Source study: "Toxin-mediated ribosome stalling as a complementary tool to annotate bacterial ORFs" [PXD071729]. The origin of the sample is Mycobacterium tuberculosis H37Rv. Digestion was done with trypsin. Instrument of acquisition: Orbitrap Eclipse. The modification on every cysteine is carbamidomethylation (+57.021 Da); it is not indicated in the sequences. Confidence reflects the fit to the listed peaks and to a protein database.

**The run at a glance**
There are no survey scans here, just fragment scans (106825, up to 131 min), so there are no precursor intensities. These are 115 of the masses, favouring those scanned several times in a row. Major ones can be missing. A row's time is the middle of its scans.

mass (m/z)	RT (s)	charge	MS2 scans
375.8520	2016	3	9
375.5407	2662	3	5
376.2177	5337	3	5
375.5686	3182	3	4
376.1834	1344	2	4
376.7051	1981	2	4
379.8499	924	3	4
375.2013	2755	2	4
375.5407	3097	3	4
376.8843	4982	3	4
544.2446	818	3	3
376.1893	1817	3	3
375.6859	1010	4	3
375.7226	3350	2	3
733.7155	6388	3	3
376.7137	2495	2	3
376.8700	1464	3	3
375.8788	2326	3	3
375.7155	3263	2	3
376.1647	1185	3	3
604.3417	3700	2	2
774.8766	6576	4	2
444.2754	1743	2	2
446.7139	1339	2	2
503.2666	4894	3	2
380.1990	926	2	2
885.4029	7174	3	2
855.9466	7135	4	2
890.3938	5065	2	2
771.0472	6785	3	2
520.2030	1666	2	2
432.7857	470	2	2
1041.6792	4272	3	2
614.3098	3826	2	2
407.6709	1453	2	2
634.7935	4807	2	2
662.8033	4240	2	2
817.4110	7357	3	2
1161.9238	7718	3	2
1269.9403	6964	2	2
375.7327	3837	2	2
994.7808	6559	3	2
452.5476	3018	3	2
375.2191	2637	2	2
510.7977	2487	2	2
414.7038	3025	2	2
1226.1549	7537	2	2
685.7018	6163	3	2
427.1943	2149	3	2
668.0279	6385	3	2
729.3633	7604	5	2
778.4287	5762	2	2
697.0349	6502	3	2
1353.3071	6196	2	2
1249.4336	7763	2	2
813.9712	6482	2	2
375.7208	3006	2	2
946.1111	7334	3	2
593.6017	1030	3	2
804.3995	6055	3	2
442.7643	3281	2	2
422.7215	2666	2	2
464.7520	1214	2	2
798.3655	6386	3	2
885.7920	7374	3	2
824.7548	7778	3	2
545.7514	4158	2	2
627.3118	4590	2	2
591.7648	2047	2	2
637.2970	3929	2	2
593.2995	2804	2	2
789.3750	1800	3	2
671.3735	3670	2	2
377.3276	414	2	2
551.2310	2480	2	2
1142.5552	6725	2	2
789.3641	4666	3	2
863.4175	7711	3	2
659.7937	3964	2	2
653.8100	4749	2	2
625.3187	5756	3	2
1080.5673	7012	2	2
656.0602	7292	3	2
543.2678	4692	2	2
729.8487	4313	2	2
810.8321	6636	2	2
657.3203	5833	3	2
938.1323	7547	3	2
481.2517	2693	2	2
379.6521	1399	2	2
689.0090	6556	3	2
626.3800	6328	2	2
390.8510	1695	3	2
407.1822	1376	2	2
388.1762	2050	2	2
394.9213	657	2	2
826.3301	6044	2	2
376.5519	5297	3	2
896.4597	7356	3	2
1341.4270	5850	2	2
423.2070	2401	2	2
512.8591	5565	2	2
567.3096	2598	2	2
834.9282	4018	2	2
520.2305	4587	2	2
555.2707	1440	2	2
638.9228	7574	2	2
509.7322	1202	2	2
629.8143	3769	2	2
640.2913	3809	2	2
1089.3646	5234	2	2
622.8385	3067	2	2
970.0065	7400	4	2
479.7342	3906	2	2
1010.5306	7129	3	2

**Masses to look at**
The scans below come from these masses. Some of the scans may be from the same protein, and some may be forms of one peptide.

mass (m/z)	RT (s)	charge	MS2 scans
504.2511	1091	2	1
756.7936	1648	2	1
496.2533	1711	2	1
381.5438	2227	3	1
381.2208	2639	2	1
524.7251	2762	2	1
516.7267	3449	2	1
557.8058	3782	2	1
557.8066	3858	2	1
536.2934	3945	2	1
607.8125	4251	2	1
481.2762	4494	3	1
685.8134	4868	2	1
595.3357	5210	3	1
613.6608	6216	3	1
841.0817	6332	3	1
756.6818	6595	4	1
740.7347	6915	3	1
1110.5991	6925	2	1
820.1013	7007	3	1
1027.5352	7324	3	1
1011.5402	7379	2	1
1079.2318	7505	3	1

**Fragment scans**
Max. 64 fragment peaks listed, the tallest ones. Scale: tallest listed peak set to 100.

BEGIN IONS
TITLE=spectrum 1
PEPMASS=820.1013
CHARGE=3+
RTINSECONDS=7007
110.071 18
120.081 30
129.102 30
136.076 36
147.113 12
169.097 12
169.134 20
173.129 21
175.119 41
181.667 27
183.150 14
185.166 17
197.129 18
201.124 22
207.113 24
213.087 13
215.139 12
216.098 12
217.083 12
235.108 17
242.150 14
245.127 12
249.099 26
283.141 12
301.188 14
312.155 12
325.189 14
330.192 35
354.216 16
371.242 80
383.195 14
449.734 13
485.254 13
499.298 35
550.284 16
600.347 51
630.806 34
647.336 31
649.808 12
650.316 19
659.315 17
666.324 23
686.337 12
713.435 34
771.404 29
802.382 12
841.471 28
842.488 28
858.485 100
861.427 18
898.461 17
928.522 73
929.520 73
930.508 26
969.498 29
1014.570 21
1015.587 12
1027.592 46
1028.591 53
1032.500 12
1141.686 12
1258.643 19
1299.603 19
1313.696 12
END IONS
Possible identities:
* (pyro)-QHFDTVLAHLDALGVPYVINPR - 90%
From: Histidine--tRNA ligase (hisS, P9WFV5)
Explained peaks:
110.07 immonium H
120.08 immonium F
136.08 immonium Y
175.12 y1
242.15 int(ALG)
249.10 b2
325.19 int(INP)
499.30 y4
630.81 b11(2+)
666.32 b12(2+)
858.49 y7
1014.57 y9
1032.50 b9
Probable second peptide in the scan: DGKPVTSAAAAMDTLVSQLTQPVR (3+, m/z 819.43): y3 371.24, y5 600.35, y6 713.44, b10 898.46, y8 928.52, b11 969.50, y9 1027.59

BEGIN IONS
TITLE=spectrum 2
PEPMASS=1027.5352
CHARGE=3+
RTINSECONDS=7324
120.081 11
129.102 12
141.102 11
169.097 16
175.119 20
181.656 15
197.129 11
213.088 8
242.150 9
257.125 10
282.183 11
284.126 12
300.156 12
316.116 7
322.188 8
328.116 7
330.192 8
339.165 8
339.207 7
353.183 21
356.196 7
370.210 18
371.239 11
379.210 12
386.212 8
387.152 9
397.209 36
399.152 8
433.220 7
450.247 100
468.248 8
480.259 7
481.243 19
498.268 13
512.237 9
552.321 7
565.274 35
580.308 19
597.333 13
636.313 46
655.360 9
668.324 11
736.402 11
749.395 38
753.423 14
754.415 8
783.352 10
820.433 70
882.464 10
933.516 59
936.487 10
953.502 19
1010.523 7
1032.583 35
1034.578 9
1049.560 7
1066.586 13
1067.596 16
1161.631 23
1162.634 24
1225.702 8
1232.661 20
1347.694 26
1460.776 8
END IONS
Possible identities:
* QLQQVGVEAIGVDDPALDAEVIAIADAGFR - 99%
From: Histidine--tRNA ligase (hisS, P9WFV5)
Explained peaks:
120.08 immonium F
141.10 int(PA-CO)
169.10 int(PA)
175.12 y1
213.09 int(DP)
242.15 b2
257.13 int(QQ)
282.18 int(PAL)
284.13 int(DPA)
300.16 int(VEA)
316.12 int(DAE)
322.19 y2
328.12 int(DDP)
353.18 b3-NH3
356.20 int(QQV)
370.21 b3
379.21 y3
387.15 int(GVDD)
397.21 int(DPAL)
399.15 int(DDPA)
433.22 y4-NH3
450.25 y4
468.25 int(PALDA)
480.26 b4-H2O
481.24 b4-NH3
498.27 b4
565.27 y5
580.31 b5-NH3
597.33 b5
636.31 y6
736.40 b7-NH3
749.40 y7
753.42 b7
820.43 y8
882.46 b8
933.52 y9
936.49 b9-NH3
953.50 b9
1032.58 y10
1049.56 b10-NH3
1066.59 b10
1067.60 b10+i
1161.63 y11
1162.63 y11+i
1232.66 y12
1347.69 y13
1460.78 y14

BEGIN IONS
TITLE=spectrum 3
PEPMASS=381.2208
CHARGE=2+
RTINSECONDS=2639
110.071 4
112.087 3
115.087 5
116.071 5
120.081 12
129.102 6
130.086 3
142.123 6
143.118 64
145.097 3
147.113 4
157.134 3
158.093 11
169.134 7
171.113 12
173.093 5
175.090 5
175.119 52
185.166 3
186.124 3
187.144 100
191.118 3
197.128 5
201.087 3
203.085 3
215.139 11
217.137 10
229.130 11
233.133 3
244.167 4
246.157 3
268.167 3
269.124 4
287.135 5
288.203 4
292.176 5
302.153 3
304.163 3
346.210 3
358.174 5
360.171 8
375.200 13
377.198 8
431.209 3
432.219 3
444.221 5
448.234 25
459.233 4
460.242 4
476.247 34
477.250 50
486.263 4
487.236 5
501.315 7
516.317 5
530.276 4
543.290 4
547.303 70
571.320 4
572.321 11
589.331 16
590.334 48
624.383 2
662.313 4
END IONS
Possible identities:
* TIVAMAR - 99%
From: Phenolphthiocerol/phthiocerol polyketide synthase subunit B (ppsB, P9WQE5)
Explained peaks:
112.09 immonium R-NH3
143.12 int(VA-CO)
158.09 y1-NH3
171.11 int(VA)
175.09 int(AM-CO)
175.12 y1
187.14 a2
197.13 b2-H2O
203.09 int(AM)
215.14 b2
229.13 y2-NH3
246.16 y2
302.15 int(VAM)
360.17 y3-NH3
377.20 y3
431.21 y4-NH3
448.23 y4
530.28 y5-NH3
547.30 y5

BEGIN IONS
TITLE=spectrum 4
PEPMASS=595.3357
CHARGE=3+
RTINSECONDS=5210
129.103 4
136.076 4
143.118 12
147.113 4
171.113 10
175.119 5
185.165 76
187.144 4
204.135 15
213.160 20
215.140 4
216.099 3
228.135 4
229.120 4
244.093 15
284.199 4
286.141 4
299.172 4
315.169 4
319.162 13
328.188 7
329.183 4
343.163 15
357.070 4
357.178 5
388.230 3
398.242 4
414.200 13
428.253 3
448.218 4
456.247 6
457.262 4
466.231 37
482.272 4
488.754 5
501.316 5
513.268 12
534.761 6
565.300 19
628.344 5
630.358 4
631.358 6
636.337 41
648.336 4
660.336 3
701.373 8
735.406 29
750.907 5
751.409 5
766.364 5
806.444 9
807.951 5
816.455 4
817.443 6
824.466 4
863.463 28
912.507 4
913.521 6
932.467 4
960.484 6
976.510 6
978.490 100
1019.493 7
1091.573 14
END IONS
Possible identities:
* VALVAGDRDIEAGTVAVK - 60%
From: Histidine--tRNA ligase (hisS, P9WFV5), if the peptide is right
Explained peaks:
129.10 y1-H2O
143.12 a2
147.11 y1
171.11 b2
284.20 b3
628.34 y12-H2O(2+)
701.37 y14(2+)
750.91 y15(2+)
751.41 y15(2+)+i
Probable second peptide in the scan: VLDGAVAVFDGK (2+, m/z 595.83): y2 204.14, b2 213.16, y3 319.16, b3 328.19, b5 456.25, y4 466.23, y5 565.30, y6 636.34, y7 735.41, y8 806.44, y9 863.46, y10 978.49, y11 1091.57

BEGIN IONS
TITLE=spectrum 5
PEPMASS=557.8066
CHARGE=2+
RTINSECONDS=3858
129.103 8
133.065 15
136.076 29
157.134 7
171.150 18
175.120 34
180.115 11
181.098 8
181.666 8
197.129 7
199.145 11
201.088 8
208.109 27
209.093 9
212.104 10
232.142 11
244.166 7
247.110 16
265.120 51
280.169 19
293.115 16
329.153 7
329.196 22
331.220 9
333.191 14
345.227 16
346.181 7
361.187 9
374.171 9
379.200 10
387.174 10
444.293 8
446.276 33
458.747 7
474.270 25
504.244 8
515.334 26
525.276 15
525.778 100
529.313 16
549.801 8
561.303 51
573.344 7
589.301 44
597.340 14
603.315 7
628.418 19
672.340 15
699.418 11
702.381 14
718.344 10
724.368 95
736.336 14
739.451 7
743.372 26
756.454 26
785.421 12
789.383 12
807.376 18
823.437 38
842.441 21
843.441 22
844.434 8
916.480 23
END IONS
Possible identities:
* VVCGGISIPGR - 90%
From: D-amino-acid oxidase (dao, P9WP27)
Explained peaks:
171.15 a2
175.12 y1
199.15 b2
232.14 y2
329.20 y3
529.31 y5
699.42 y7
916.48 y9
Probable second peptide in the scan: EYVYDLTGR (2+, m/z 558.27): b2 293.12, y3 333.19, y4 446.28, y5 561.30, y6 724.37, y7 823.44

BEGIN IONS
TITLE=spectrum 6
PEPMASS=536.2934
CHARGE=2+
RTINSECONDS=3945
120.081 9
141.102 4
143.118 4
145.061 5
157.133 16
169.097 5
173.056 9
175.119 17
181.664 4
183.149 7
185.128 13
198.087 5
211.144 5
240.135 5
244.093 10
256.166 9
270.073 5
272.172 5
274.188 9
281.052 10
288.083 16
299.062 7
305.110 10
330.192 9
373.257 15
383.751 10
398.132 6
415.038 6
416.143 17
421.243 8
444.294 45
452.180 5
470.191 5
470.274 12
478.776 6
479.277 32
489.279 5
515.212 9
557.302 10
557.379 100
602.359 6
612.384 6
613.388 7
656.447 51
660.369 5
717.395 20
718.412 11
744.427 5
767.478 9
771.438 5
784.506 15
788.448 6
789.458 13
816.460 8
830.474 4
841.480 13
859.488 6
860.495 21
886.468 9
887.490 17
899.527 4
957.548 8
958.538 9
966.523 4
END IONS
Possible identities:
* DGDQVLAVVR - 99%
From: Phenolphthiocerol/phthiocerol polyketide synthase subunit B (ppsB, P9WQE5)
Explained peaks:
145.06 a2
157.13 int(LA-CO)
173.06 b2
175.12 y1
185.13 int(LA)
244.09 int(DQ)
270.07 b3-H2O
274.19 y2
288.08 b3
373.26 y3
398.13 b4-H2O
416.14 b4
444.29 y4
478.78 y9(2+)
515.21 b5
557.38 y5
656.45 y6
767.48 y7-NH3
784.51 y7
899.53 y8

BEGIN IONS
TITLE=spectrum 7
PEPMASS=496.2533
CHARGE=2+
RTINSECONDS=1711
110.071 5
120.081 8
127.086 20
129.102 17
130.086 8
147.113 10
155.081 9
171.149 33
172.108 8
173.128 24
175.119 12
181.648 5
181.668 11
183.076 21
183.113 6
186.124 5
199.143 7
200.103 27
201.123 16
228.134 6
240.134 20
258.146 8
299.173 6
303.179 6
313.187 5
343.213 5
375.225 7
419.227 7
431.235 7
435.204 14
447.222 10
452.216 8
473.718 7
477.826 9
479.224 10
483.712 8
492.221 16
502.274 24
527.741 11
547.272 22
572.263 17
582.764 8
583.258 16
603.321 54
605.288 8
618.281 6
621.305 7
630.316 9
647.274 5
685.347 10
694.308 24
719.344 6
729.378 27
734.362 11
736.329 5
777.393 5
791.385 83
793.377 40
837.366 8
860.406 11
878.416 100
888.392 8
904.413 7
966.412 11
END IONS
Possible identities:
* ISGMTAQQR - 99%
From: Phenolphthiocerol/phthiocerol polyketide synthase subunit B (ppsB, P9WQE5)
Explained peaks:
173.13 a2
175.12 y1
183.11 b2-H2O
201.12 b2
240.13 b3-H2O
258.15 b3
303.18 y2
431.24 y3
502.27 y4
603.32 y5
734.36 y6
791.39 y7
860.41 y8-H2O
878.42 y8
Probable second peptide in the scan: AQVM(ox)GDLDK (2+, m/z 496.74): y1 147.11, b2 200.10, b3 299.17, y3 375.23, y5 547.27, y6 694.31, y7 793.38

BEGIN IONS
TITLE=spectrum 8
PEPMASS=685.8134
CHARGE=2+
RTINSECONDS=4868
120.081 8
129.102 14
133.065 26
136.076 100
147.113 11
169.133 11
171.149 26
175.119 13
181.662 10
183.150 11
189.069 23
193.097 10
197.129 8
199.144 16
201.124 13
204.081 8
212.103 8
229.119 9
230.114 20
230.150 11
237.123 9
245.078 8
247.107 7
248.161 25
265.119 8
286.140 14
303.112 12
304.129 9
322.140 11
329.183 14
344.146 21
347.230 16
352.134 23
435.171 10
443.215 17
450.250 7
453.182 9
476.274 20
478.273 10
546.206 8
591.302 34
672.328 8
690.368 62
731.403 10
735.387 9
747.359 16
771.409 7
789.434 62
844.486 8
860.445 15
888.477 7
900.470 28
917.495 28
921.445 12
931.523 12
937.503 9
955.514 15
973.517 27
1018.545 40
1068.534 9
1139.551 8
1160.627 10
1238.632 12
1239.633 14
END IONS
Possible identities:
* CAAFDAAADGFVR - 90%
From: Phenolphthiocerol/phthiocerol polyketide synthase subunit B (ppsB, P9WQE5)
Explained peaks:
120.08 immonium F
175.12 y1
204.08 a2
303.11 b3
478.27 y4
735.39 y7
921.45 y9
1139.55 y11
Probable second peptide in the scan: MGYTQVVDEVTK (2+, m/z 685.34): y1 147.11, b2 189.07, y2 248.16, y3 347.23, b3 352.13, b4 453.18, y4 476.27, y5 591.30, y6 690.37, y7 789.43, y8 917.50, y9 1018.55, y11 1238.63

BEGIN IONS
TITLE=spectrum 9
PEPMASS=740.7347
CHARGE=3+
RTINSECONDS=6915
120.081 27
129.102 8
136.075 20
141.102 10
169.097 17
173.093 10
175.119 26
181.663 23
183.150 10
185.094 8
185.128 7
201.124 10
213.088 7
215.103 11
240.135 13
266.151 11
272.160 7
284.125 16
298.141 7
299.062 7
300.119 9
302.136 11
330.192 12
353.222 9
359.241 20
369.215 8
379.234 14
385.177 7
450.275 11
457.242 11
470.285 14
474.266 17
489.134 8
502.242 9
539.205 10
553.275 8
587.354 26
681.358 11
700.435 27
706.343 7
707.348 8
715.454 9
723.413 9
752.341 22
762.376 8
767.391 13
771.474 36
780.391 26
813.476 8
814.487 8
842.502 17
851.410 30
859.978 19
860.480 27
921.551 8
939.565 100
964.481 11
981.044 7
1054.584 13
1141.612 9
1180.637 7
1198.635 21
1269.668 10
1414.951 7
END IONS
Possible identities:
* VDSLSPPALAAGSDPAALLDALR - 99%
From: Phenolphthiocerol/phthiocerol polyketide synthase subunit B (ppsB, P9WQE5)
Explained peaks:
141.10 int(PA-CO)
169.10 int(PA)
175.12 y1
185.09 int(SP)
185.13 int(AL)
201.12 int(SL)
213.09 int(DP)
215.10 b2
240.14 int(PAA)
266.15 int(PPA)
284.13 b3-H2O
300.12 int(SDP)
302.14 b3
359.24 y3
379.23 int(PPAL)
457.24 y4-NH3
470.29 y9(2+)
474.27 y4
502.24 b5
587.35 y5
700.44 y6
767.39 b8
771.47 y7
842.50 y8
859.98 y18(2+)
860.48 y18(2+)+i
921.55 y9-H2O
939.57 y9
1054.58 y10
1141.61 y11
1180.64 y12-H2O
1198.64 y12
1269.67 y13

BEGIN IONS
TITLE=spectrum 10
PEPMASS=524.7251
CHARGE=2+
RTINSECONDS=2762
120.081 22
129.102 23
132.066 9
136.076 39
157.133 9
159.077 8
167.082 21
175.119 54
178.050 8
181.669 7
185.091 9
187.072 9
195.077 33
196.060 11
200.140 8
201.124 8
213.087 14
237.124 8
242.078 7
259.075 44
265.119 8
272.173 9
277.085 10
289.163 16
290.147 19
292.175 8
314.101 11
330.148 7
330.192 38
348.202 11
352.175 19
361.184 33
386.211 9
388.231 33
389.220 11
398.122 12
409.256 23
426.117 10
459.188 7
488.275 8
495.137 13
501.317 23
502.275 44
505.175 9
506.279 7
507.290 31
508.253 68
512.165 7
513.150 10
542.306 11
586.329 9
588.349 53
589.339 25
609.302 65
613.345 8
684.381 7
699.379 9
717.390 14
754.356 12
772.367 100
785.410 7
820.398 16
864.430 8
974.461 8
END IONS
Possible identities:
* EM(ox)YTFADR - 99%
From: Histidine--tRNA ligase (hisS, P9WFV5)
Explained peaks:
120.08 immonium F
136.08 immonium Y
175.12 y1
213.09 b2-CH4SO
259.08 b2-H2O
277.09 b2
290.15 y2
361.18 y3
508.25 y4
609.30 y5
754.36 y6-H2O
772.37 y6

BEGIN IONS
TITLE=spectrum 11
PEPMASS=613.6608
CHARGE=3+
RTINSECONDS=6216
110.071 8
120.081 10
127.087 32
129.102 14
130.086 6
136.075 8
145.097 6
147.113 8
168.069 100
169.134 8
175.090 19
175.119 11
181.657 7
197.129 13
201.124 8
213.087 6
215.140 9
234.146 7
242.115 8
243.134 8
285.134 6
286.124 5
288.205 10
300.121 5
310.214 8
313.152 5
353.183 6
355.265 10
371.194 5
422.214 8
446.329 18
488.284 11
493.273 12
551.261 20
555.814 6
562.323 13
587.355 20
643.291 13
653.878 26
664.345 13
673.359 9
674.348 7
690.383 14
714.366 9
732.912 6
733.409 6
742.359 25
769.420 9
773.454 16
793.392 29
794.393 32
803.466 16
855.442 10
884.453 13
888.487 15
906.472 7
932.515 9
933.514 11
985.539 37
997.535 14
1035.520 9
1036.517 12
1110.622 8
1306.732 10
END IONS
Possible identities:
* AMTASAPVLLDHLSDVAK - 90%
From: Histidine--tRNA ligase (hisS, P9WFV5)
Explained peaks:
110.07 immonium H
129.10 y1-H2O
130.09 y1-NH3
147.11 y1
175.09 a2
201.12 y2-NH3
286.12 b3-H2O
555.81 y10(2+)
653.88 y12(2+)
732.91 y14(2+)
733.41 y14(2+)+i
769.42 y7
884.45 y8
997.54 y9
1110.62 y10
1306.73 y12

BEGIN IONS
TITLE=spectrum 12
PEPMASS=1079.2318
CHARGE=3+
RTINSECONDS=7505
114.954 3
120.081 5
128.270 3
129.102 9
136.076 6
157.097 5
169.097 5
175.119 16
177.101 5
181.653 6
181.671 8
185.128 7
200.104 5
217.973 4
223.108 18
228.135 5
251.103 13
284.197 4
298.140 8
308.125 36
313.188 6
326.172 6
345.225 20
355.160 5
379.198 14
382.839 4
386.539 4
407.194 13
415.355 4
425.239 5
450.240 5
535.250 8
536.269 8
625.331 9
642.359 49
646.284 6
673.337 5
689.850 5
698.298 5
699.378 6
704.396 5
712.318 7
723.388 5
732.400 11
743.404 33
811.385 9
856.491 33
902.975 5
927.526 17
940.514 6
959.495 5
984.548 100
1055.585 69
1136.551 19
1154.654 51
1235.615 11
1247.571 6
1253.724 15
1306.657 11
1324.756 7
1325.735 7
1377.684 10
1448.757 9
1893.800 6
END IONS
Possible identities:
* SYGVQPDLVIGHSMGEVAAAVVAGALTPAEGLR - 99%
From: Phenolphthiocerol/phthiocerol polyketide synthase subunit B (ppsB, P9WQE5)
Explained peaks:
129.10 int(GV-CO)
136.08 immonium Y
157.10 int(GV)
169.10 int(PA)
175.12 y1
185.13 int(AL)
200.10 int(AGA)
223.11 a2
228.14 int(VQ)
251.10 b2
298.14 int(PAE)
308.13 b3
313.19 int(VAAA)
326.17 int(PDL)
345.23 y3
355.16 int(PAEG)
379.20 a4
407.19 b4
425.24 int(PDLV)
535.25 b5
625.33 y6-NH3
642.36 y6
743.40 y7
856.49 y8
927.53 y9
959.50 b9
984.55 y10
1055.59 y11
1154.65 y12
1253.72 y13
1324.76 y14

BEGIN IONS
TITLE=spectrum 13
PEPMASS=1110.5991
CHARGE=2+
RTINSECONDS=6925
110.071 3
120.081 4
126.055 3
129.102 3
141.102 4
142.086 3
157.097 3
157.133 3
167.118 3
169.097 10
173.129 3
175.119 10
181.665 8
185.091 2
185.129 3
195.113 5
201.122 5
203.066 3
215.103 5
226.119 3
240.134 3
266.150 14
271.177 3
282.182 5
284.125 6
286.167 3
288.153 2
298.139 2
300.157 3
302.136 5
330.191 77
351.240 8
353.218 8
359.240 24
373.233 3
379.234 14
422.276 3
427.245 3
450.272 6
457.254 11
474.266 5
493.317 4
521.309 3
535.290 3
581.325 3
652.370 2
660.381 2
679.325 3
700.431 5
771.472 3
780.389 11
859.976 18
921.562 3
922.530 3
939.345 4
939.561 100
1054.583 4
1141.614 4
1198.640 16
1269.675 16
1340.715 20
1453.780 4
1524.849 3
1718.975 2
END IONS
Same neutral mass as scan 9, at another charge and at about the same time. Recurring here: that scan's y6, y7, y9, y10, y11, y12, y13 and y18(2+).
Possible identities:
* VDSLSPPALAAGSDPAALLDALR - 99%
From: Phenolphthiocerol/phthiocerol polyketide synthase subunit B (ppsB, P9WQE5)
Explained peaks:
141.10 int(PA-CO)
157.10 int(SP-CO)
157.13 int(AL-CO)
167.12 int(PP-CO)
169.10 int(PA)
173.13 int(SL-CO)
175.12 y1
185.09 int(SP)
185.13 int(AL)
195.11 int(PP)
201.12 int(SL)
203.07 int(DS)
215.10 b2
240.13 int(PAA)
266.15 int(PPA)
271.18 y2-NH3
282.18 int(PAL)
284.13 b3-H2O
288.15 int(SLS)
300.16 int(LDA)
302.14 b3
353.22 int(PALA)
359.24 y3
379.23 int(PPAL)
450.27 int(PPALA)
474.27 y4
521.31 int(PPALAA)
581.33 int(PAALLD)
700.43 y6
771.47 y7
859.98 y18(2+)
921.56 y9-H2O
922.53 y9-NH3
939.56 y9
1054.58 y10
1141.61 y11
1198.64 y12
1269.68 y13
1340.72 y14
1453.78 y15
1524.85 y16

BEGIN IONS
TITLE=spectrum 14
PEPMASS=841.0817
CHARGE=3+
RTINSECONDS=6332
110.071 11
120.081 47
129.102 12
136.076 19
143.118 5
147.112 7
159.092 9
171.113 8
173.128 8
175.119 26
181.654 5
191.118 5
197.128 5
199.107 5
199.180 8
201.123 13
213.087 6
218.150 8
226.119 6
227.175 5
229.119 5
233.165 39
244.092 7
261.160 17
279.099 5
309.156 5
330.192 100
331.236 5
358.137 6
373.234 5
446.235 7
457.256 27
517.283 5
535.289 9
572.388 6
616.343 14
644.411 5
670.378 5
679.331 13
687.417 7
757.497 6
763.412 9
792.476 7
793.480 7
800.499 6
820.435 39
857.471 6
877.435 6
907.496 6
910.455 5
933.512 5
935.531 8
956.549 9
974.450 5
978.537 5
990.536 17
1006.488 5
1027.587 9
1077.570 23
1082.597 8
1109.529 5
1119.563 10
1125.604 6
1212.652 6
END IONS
Possible identities:
* YDGLM(ox)HQLGGQDLSGIGFGLGVDR - 90%
From: Histidine--tRNA ligase (hisS, P9WFV5)
Explained peaks:
110.07 immonium H
120.08 immonium F
136.08 immonium Y
175.12 y1
279.10 b2
358.14 int(GGQD)
446.24 y4
616.34 y6
763.41 y7
820.44 y8
933.51 y9
974.45 b8
990.54 y10
1077.57 y11

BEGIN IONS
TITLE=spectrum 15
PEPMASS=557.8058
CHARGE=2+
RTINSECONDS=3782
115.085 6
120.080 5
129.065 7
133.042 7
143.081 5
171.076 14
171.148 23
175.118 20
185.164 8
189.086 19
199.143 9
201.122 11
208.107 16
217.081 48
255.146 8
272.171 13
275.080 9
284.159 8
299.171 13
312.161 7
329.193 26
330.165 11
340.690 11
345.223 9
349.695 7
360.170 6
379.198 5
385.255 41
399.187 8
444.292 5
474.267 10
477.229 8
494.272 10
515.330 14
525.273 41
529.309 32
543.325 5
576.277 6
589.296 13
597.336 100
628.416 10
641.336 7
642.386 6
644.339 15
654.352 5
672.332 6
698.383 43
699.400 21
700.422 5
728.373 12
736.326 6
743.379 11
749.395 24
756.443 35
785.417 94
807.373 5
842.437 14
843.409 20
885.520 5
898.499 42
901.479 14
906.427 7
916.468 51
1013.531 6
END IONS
The same precursor as scan 5. Shared peaks include that scan's b2, y1, y3, y5 and y9.
Possible identities:
* VVCGGISIPGR - 98%
From: D-amino-acid oxidase (dao, P9WP27)
Explained peaks:
133.04 immonium C(cam)
171.15 a2
175.12 y1
199.14 b2
312.16 y3-NH3
329.19 y3
529.31 y5
642.39 y6
756.44 y8
916.47 y9
Probable second peptide in the scan: TDLSTPDLPR (2+, m/z 557.79): b2 217.08, y2 272.17, b3 330.17, y3 385.26, y5 597.34, y6 698.38, y7 785.42, b8 843.41, y8 898.50, y9 1013.53

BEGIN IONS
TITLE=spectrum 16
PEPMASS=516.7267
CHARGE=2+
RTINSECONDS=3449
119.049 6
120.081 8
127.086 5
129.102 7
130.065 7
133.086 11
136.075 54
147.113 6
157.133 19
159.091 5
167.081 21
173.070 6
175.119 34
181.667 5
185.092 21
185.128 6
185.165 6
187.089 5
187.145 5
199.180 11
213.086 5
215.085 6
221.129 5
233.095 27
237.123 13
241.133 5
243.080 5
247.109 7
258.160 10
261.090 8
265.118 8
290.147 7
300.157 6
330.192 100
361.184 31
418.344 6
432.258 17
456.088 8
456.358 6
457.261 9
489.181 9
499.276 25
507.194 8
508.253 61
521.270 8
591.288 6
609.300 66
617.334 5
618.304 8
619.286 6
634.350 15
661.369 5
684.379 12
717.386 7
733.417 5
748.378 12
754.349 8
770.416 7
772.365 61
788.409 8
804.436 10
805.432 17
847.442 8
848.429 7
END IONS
Compared with scan 10, this peptide measures about 16.00 Da lighter. Shared peaks include scan 10's y1, y2, y3, y4, y5 and y6. Shifted by that mass: scan 10's b2 to 261.09.
Possible identities:
* EMYTFADR - 99%
From: Histidine--tRNA ligase (hisS, P9WFV5)
Explained peaks:
120.08 immonium F
136.08 immonium Y
175.12 y1
233.10 a2
237.12 int(YT-CO)
243.08 b2-H2O
247.11 int(YT-H2O)
261.09 b2
265.12 int(YT)
290.15 y2
361.18 y3
507.19 b4-H2O
508.25 y4
591.29 y5-H2O
609.30 y5
754.35 y6-H2O
772.37 y6

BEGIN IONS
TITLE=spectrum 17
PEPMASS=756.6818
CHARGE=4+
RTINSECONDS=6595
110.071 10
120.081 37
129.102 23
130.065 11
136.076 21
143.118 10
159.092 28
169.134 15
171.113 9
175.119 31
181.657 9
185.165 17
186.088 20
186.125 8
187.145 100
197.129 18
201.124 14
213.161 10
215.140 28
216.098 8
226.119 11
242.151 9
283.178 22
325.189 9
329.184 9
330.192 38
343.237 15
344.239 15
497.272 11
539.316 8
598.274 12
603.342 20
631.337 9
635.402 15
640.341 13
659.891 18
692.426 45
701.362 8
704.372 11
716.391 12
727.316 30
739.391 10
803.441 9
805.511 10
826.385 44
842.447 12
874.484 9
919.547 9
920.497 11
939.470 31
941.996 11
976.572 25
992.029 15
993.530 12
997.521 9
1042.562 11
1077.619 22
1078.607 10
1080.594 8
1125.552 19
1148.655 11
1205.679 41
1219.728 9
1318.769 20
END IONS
Possible identities:
* TLPGKPVTLNADASQLVIGATGNIGPHLIR - 90%
From: Phenolphthiocerol/phthiocerol polyketide synthase subunit B (ppsB, P9WQE5)
Explained peaks:
110.07 immonium H
175.12 y1
187.15 a2
197.13 b2-H2O
215.14 b2
242.15 int(IGA)
283.18 int(PGK)
329.18 int(TLN)
539.32 y10(2+)
603.34 y12(2+)
631.34 b13-NH3(2+)
635.40 y5
659.89 y13(2+)
692.43 y6
805.51 y7
919.55 y8
976.57 y9
1077.62 y10
1148.66 y11
1205.68 y12
1318.77 y13

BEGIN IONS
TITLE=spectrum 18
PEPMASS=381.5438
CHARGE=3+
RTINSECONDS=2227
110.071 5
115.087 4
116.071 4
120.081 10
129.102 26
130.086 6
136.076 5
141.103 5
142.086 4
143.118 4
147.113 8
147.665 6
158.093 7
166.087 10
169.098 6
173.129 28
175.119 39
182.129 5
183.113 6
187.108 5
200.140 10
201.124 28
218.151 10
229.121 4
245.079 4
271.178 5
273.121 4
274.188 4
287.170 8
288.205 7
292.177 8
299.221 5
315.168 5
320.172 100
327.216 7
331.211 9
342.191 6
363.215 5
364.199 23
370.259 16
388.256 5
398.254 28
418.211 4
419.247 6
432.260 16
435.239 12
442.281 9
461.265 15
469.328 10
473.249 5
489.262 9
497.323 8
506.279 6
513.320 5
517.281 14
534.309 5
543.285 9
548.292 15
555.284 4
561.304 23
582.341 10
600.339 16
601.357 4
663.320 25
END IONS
Possible identities:
* DLAKDPATGVR - 99%
From: D-amino-acid oxidase (dao, P9WP27)
Explained peaks:
158.09 y1-NH3
175.12 y1
201.12 a2
229.12 b2
274.19 y2
331.21 y3
432.26 y4
543.29 b5
582.34 y6-H2O
600.34 y6

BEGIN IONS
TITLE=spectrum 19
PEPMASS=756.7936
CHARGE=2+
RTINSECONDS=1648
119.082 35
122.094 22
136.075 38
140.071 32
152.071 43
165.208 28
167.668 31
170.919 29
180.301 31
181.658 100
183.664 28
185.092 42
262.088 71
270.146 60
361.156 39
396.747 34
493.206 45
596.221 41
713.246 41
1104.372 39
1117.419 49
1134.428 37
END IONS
Possible identities: no peptide assigned

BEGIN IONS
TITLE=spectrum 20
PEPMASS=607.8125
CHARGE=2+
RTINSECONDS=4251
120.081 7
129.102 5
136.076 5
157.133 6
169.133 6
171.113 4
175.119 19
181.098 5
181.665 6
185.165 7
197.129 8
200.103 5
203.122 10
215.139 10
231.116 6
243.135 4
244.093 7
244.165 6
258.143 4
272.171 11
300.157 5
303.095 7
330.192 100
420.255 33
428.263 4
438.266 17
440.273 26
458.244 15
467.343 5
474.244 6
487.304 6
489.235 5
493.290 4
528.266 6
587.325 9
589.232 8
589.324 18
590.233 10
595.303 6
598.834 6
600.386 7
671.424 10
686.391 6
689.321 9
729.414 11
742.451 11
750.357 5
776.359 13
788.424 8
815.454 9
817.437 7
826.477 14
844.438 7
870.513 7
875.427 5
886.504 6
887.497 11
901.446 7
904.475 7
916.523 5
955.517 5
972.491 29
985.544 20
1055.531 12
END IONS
Possible identities:
* ELAGDATVWPR - 99%
From: D-amino-acid oxidase (dao, P9WP27)
Explained peaks:
175.12 y1
215.14 a2
243.14 b2
272.17 y2
458.24 y3
729.41 y6
844.44 y7
901.45 y8
972.49 y9

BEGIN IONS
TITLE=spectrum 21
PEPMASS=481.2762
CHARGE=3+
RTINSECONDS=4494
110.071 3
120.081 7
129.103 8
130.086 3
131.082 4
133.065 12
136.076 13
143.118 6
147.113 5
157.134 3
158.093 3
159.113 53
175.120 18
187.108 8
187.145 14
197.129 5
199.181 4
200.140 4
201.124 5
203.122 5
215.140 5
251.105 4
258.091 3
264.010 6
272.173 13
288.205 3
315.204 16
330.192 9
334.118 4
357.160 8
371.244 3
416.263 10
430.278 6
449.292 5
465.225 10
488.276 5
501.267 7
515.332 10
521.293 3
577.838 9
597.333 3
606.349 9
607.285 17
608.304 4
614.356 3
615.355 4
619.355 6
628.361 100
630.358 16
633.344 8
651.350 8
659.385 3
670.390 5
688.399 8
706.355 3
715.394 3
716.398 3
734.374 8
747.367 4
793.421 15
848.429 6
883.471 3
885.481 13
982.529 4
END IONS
Possible identities:
* SVTLRPEGTAGVVR - 99%
From: Histidine--tRNA ligase (hisS, P9WFV5)
Explained peaks:
158.09 y1-NH3
159.11 a2
175.12 y1
187.11 b2
187.15 int(TL-CO)
197.13 int(TL-H2O)
201.12 int(VT)
215.14 int(TL)
330.19 y7(2+)
371.24 int(TLR)
430.28 y4
521.29 y10(2+)
577.84 y11(2+)
619.36 y12-H2O(2+)
628.36 y12(2+)
659.39 y7
885.48 y9
Probable second peptide in the scan: GLYDVAGLR (2+, m/z 482.27): y2 288.21, y4 416.26, y5 515.33, y6 630.36, y7 793.42

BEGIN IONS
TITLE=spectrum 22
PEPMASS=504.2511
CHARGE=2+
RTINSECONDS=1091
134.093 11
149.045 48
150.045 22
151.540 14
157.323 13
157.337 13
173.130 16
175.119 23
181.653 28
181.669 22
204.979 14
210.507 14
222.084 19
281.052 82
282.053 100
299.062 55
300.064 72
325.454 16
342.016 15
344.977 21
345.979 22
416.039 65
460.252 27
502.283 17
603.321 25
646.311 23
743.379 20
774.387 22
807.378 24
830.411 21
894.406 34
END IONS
Compared with scan 7, this peptide measures about 16.00 Da heavier. Recurring here: that scan's y1 and y5. Moved by the same mass: scan 7's y7 to 807.38, y8 to 894.41.
Possible identities:
* ISGM(ox)TAQQR - 99%
From: Phenolphthiocerol/phthiocerol polyketide synthase subunit B (ppsB, P9WQE5)
Explained peaks:
173.13 a2
175.12 y1
603.32 y5
743.38 y7-CH4SO
807.38 y7
830.41 y8-CH4SO
894.41 y8

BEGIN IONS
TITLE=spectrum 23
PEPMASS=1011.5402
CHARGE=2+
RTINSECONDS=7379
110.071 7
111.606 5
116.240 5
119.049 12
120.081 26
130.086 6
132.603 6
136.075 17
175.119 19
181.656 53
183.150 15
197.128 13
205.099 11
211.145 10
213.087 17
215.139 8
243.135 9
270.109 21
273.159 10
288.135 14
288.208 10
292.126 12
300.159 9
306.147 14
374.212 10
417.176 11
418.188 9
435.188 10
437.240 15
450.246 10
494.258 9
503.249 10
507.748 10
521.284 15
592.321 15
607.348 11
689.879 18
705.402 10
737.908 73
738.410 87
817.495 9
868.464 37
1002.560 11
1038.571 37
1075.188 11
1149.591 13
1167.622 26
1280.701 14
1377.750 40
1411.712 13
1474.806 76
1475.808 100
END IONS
Possible identities:
* FGTELPPLEGIYLAAFAGR - 99%
From: Phenolphthiocerol/phthiocerol polyketide synthase subunit B (ppsB, P9WQE5)
Explained peaks:
120.08 immonium F
136.08 immonium Y
175.12 y1
183.15 int(LP-CO)
205.10 b2
211.15 int(LP)
215.14 int(EL-CO)
243.14 int(EL)
288.14 b3-H2O
300.16 int(LEG)
306.15 b3
417.18 b4-H2O
435.19 b4
437.24 int(ELPP)
450.25 y4
494.26 int(PPLEG)
521.28 y5
592.32 y6
607.35 int(PPLEGI)
705.40 y7
737.91 y14(2+)
738.41 y14(2+)+i
868.46 y8
1038.57 y10
1149.59 y11-H2O
1167.62 y11
1280.70 y12
1377.75 y13
1474.81 y14
1475.81 y14+i

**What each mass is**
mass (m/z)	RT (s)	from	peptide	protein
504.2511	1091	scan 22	ISGM(ox)TAQQR	ppsB
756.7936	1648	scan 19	not assigned	-
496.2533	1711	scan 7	ISGMTAQQR	ppsB
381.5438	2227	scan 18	DLAKDPATGVR	dao
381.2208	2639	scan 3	TIVAMAR	ppsB
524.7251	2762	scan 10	EM(ox)YTFADR	hisS
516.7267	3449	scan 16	EMYTFADR	hisS
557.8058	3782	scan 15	VVCGGISIPGR	dao
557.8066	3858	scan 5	VVCGGISIPGR	dao
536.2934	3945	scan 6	DGDQVLAVVR	ppsB
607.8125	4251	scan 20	ELAGDATVWPR	dao
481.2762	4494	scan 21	SVTLRPEGTAGVVR	hisS
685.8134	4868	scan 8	CAAFDAAADGFVR	ppsB
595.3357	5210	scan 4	VALVAGDRDIEAGTVAVK (uncertain)	hisS, if the peptide is right
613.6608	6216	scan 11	AMTASAPVLLDHLSDVAK	hisS
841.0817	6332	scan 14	YDGLM(ox)HQLGGQDLSGIGFGLGVDR	hisS
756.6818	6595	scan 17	TLPGKPVTLNADASQLVIGATGNIGPHLIR	ppsB
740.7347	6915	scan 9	VDSLSPPALAAGSDPAALLDALR	ppsB
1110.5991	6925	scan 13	VDSLSPPALAAGSDPAALLDALR	ppsB
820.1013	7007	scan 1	(pyro)-QHFDTVLAHLDALGVPYVINPR	hisS
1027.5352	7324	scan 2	QLQQVGVEAIGVDDPALDAEVIAIADAGFR	hisS
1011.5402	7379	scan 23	FGTELPPLEGIYLAAFAGR	ppsB
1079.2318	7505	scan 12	SYGVQPDLVIGHSMGEVAAAVVAGALTPAEGLR	ppsB

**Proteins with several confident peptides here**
- Scans 1, 2, 10, 11, 14, 16 and 21: 6 peptides of Histidine--tRNA ligase (hisS, P9WFV5). These scans cover residues 68-75, 79-92, 127-156, 217-256 and 288-311 of its 423 residues. Scan 4 may belong here too.
- Scans 3, 6, 7, 8, 9, 12, 13, 17, 22 and 23: 8 peptides of Phenolphthiocerol/phthiocerol polyketide synthase subunit B (ppsB, P9WQE5). These scans cover residues 9-17, 256-268, 286-295, 637-669, 984-1006, 1140-1169, 1178-1184 and 1223-1241 of its 1538 residues.
- Scans 5, 15, 18 and 20: 3 peptides of D-amino-acid oxidase (dao, P9WP27). These scans cover residues 75-85, 182-192 and 227-237 of its 320 residues.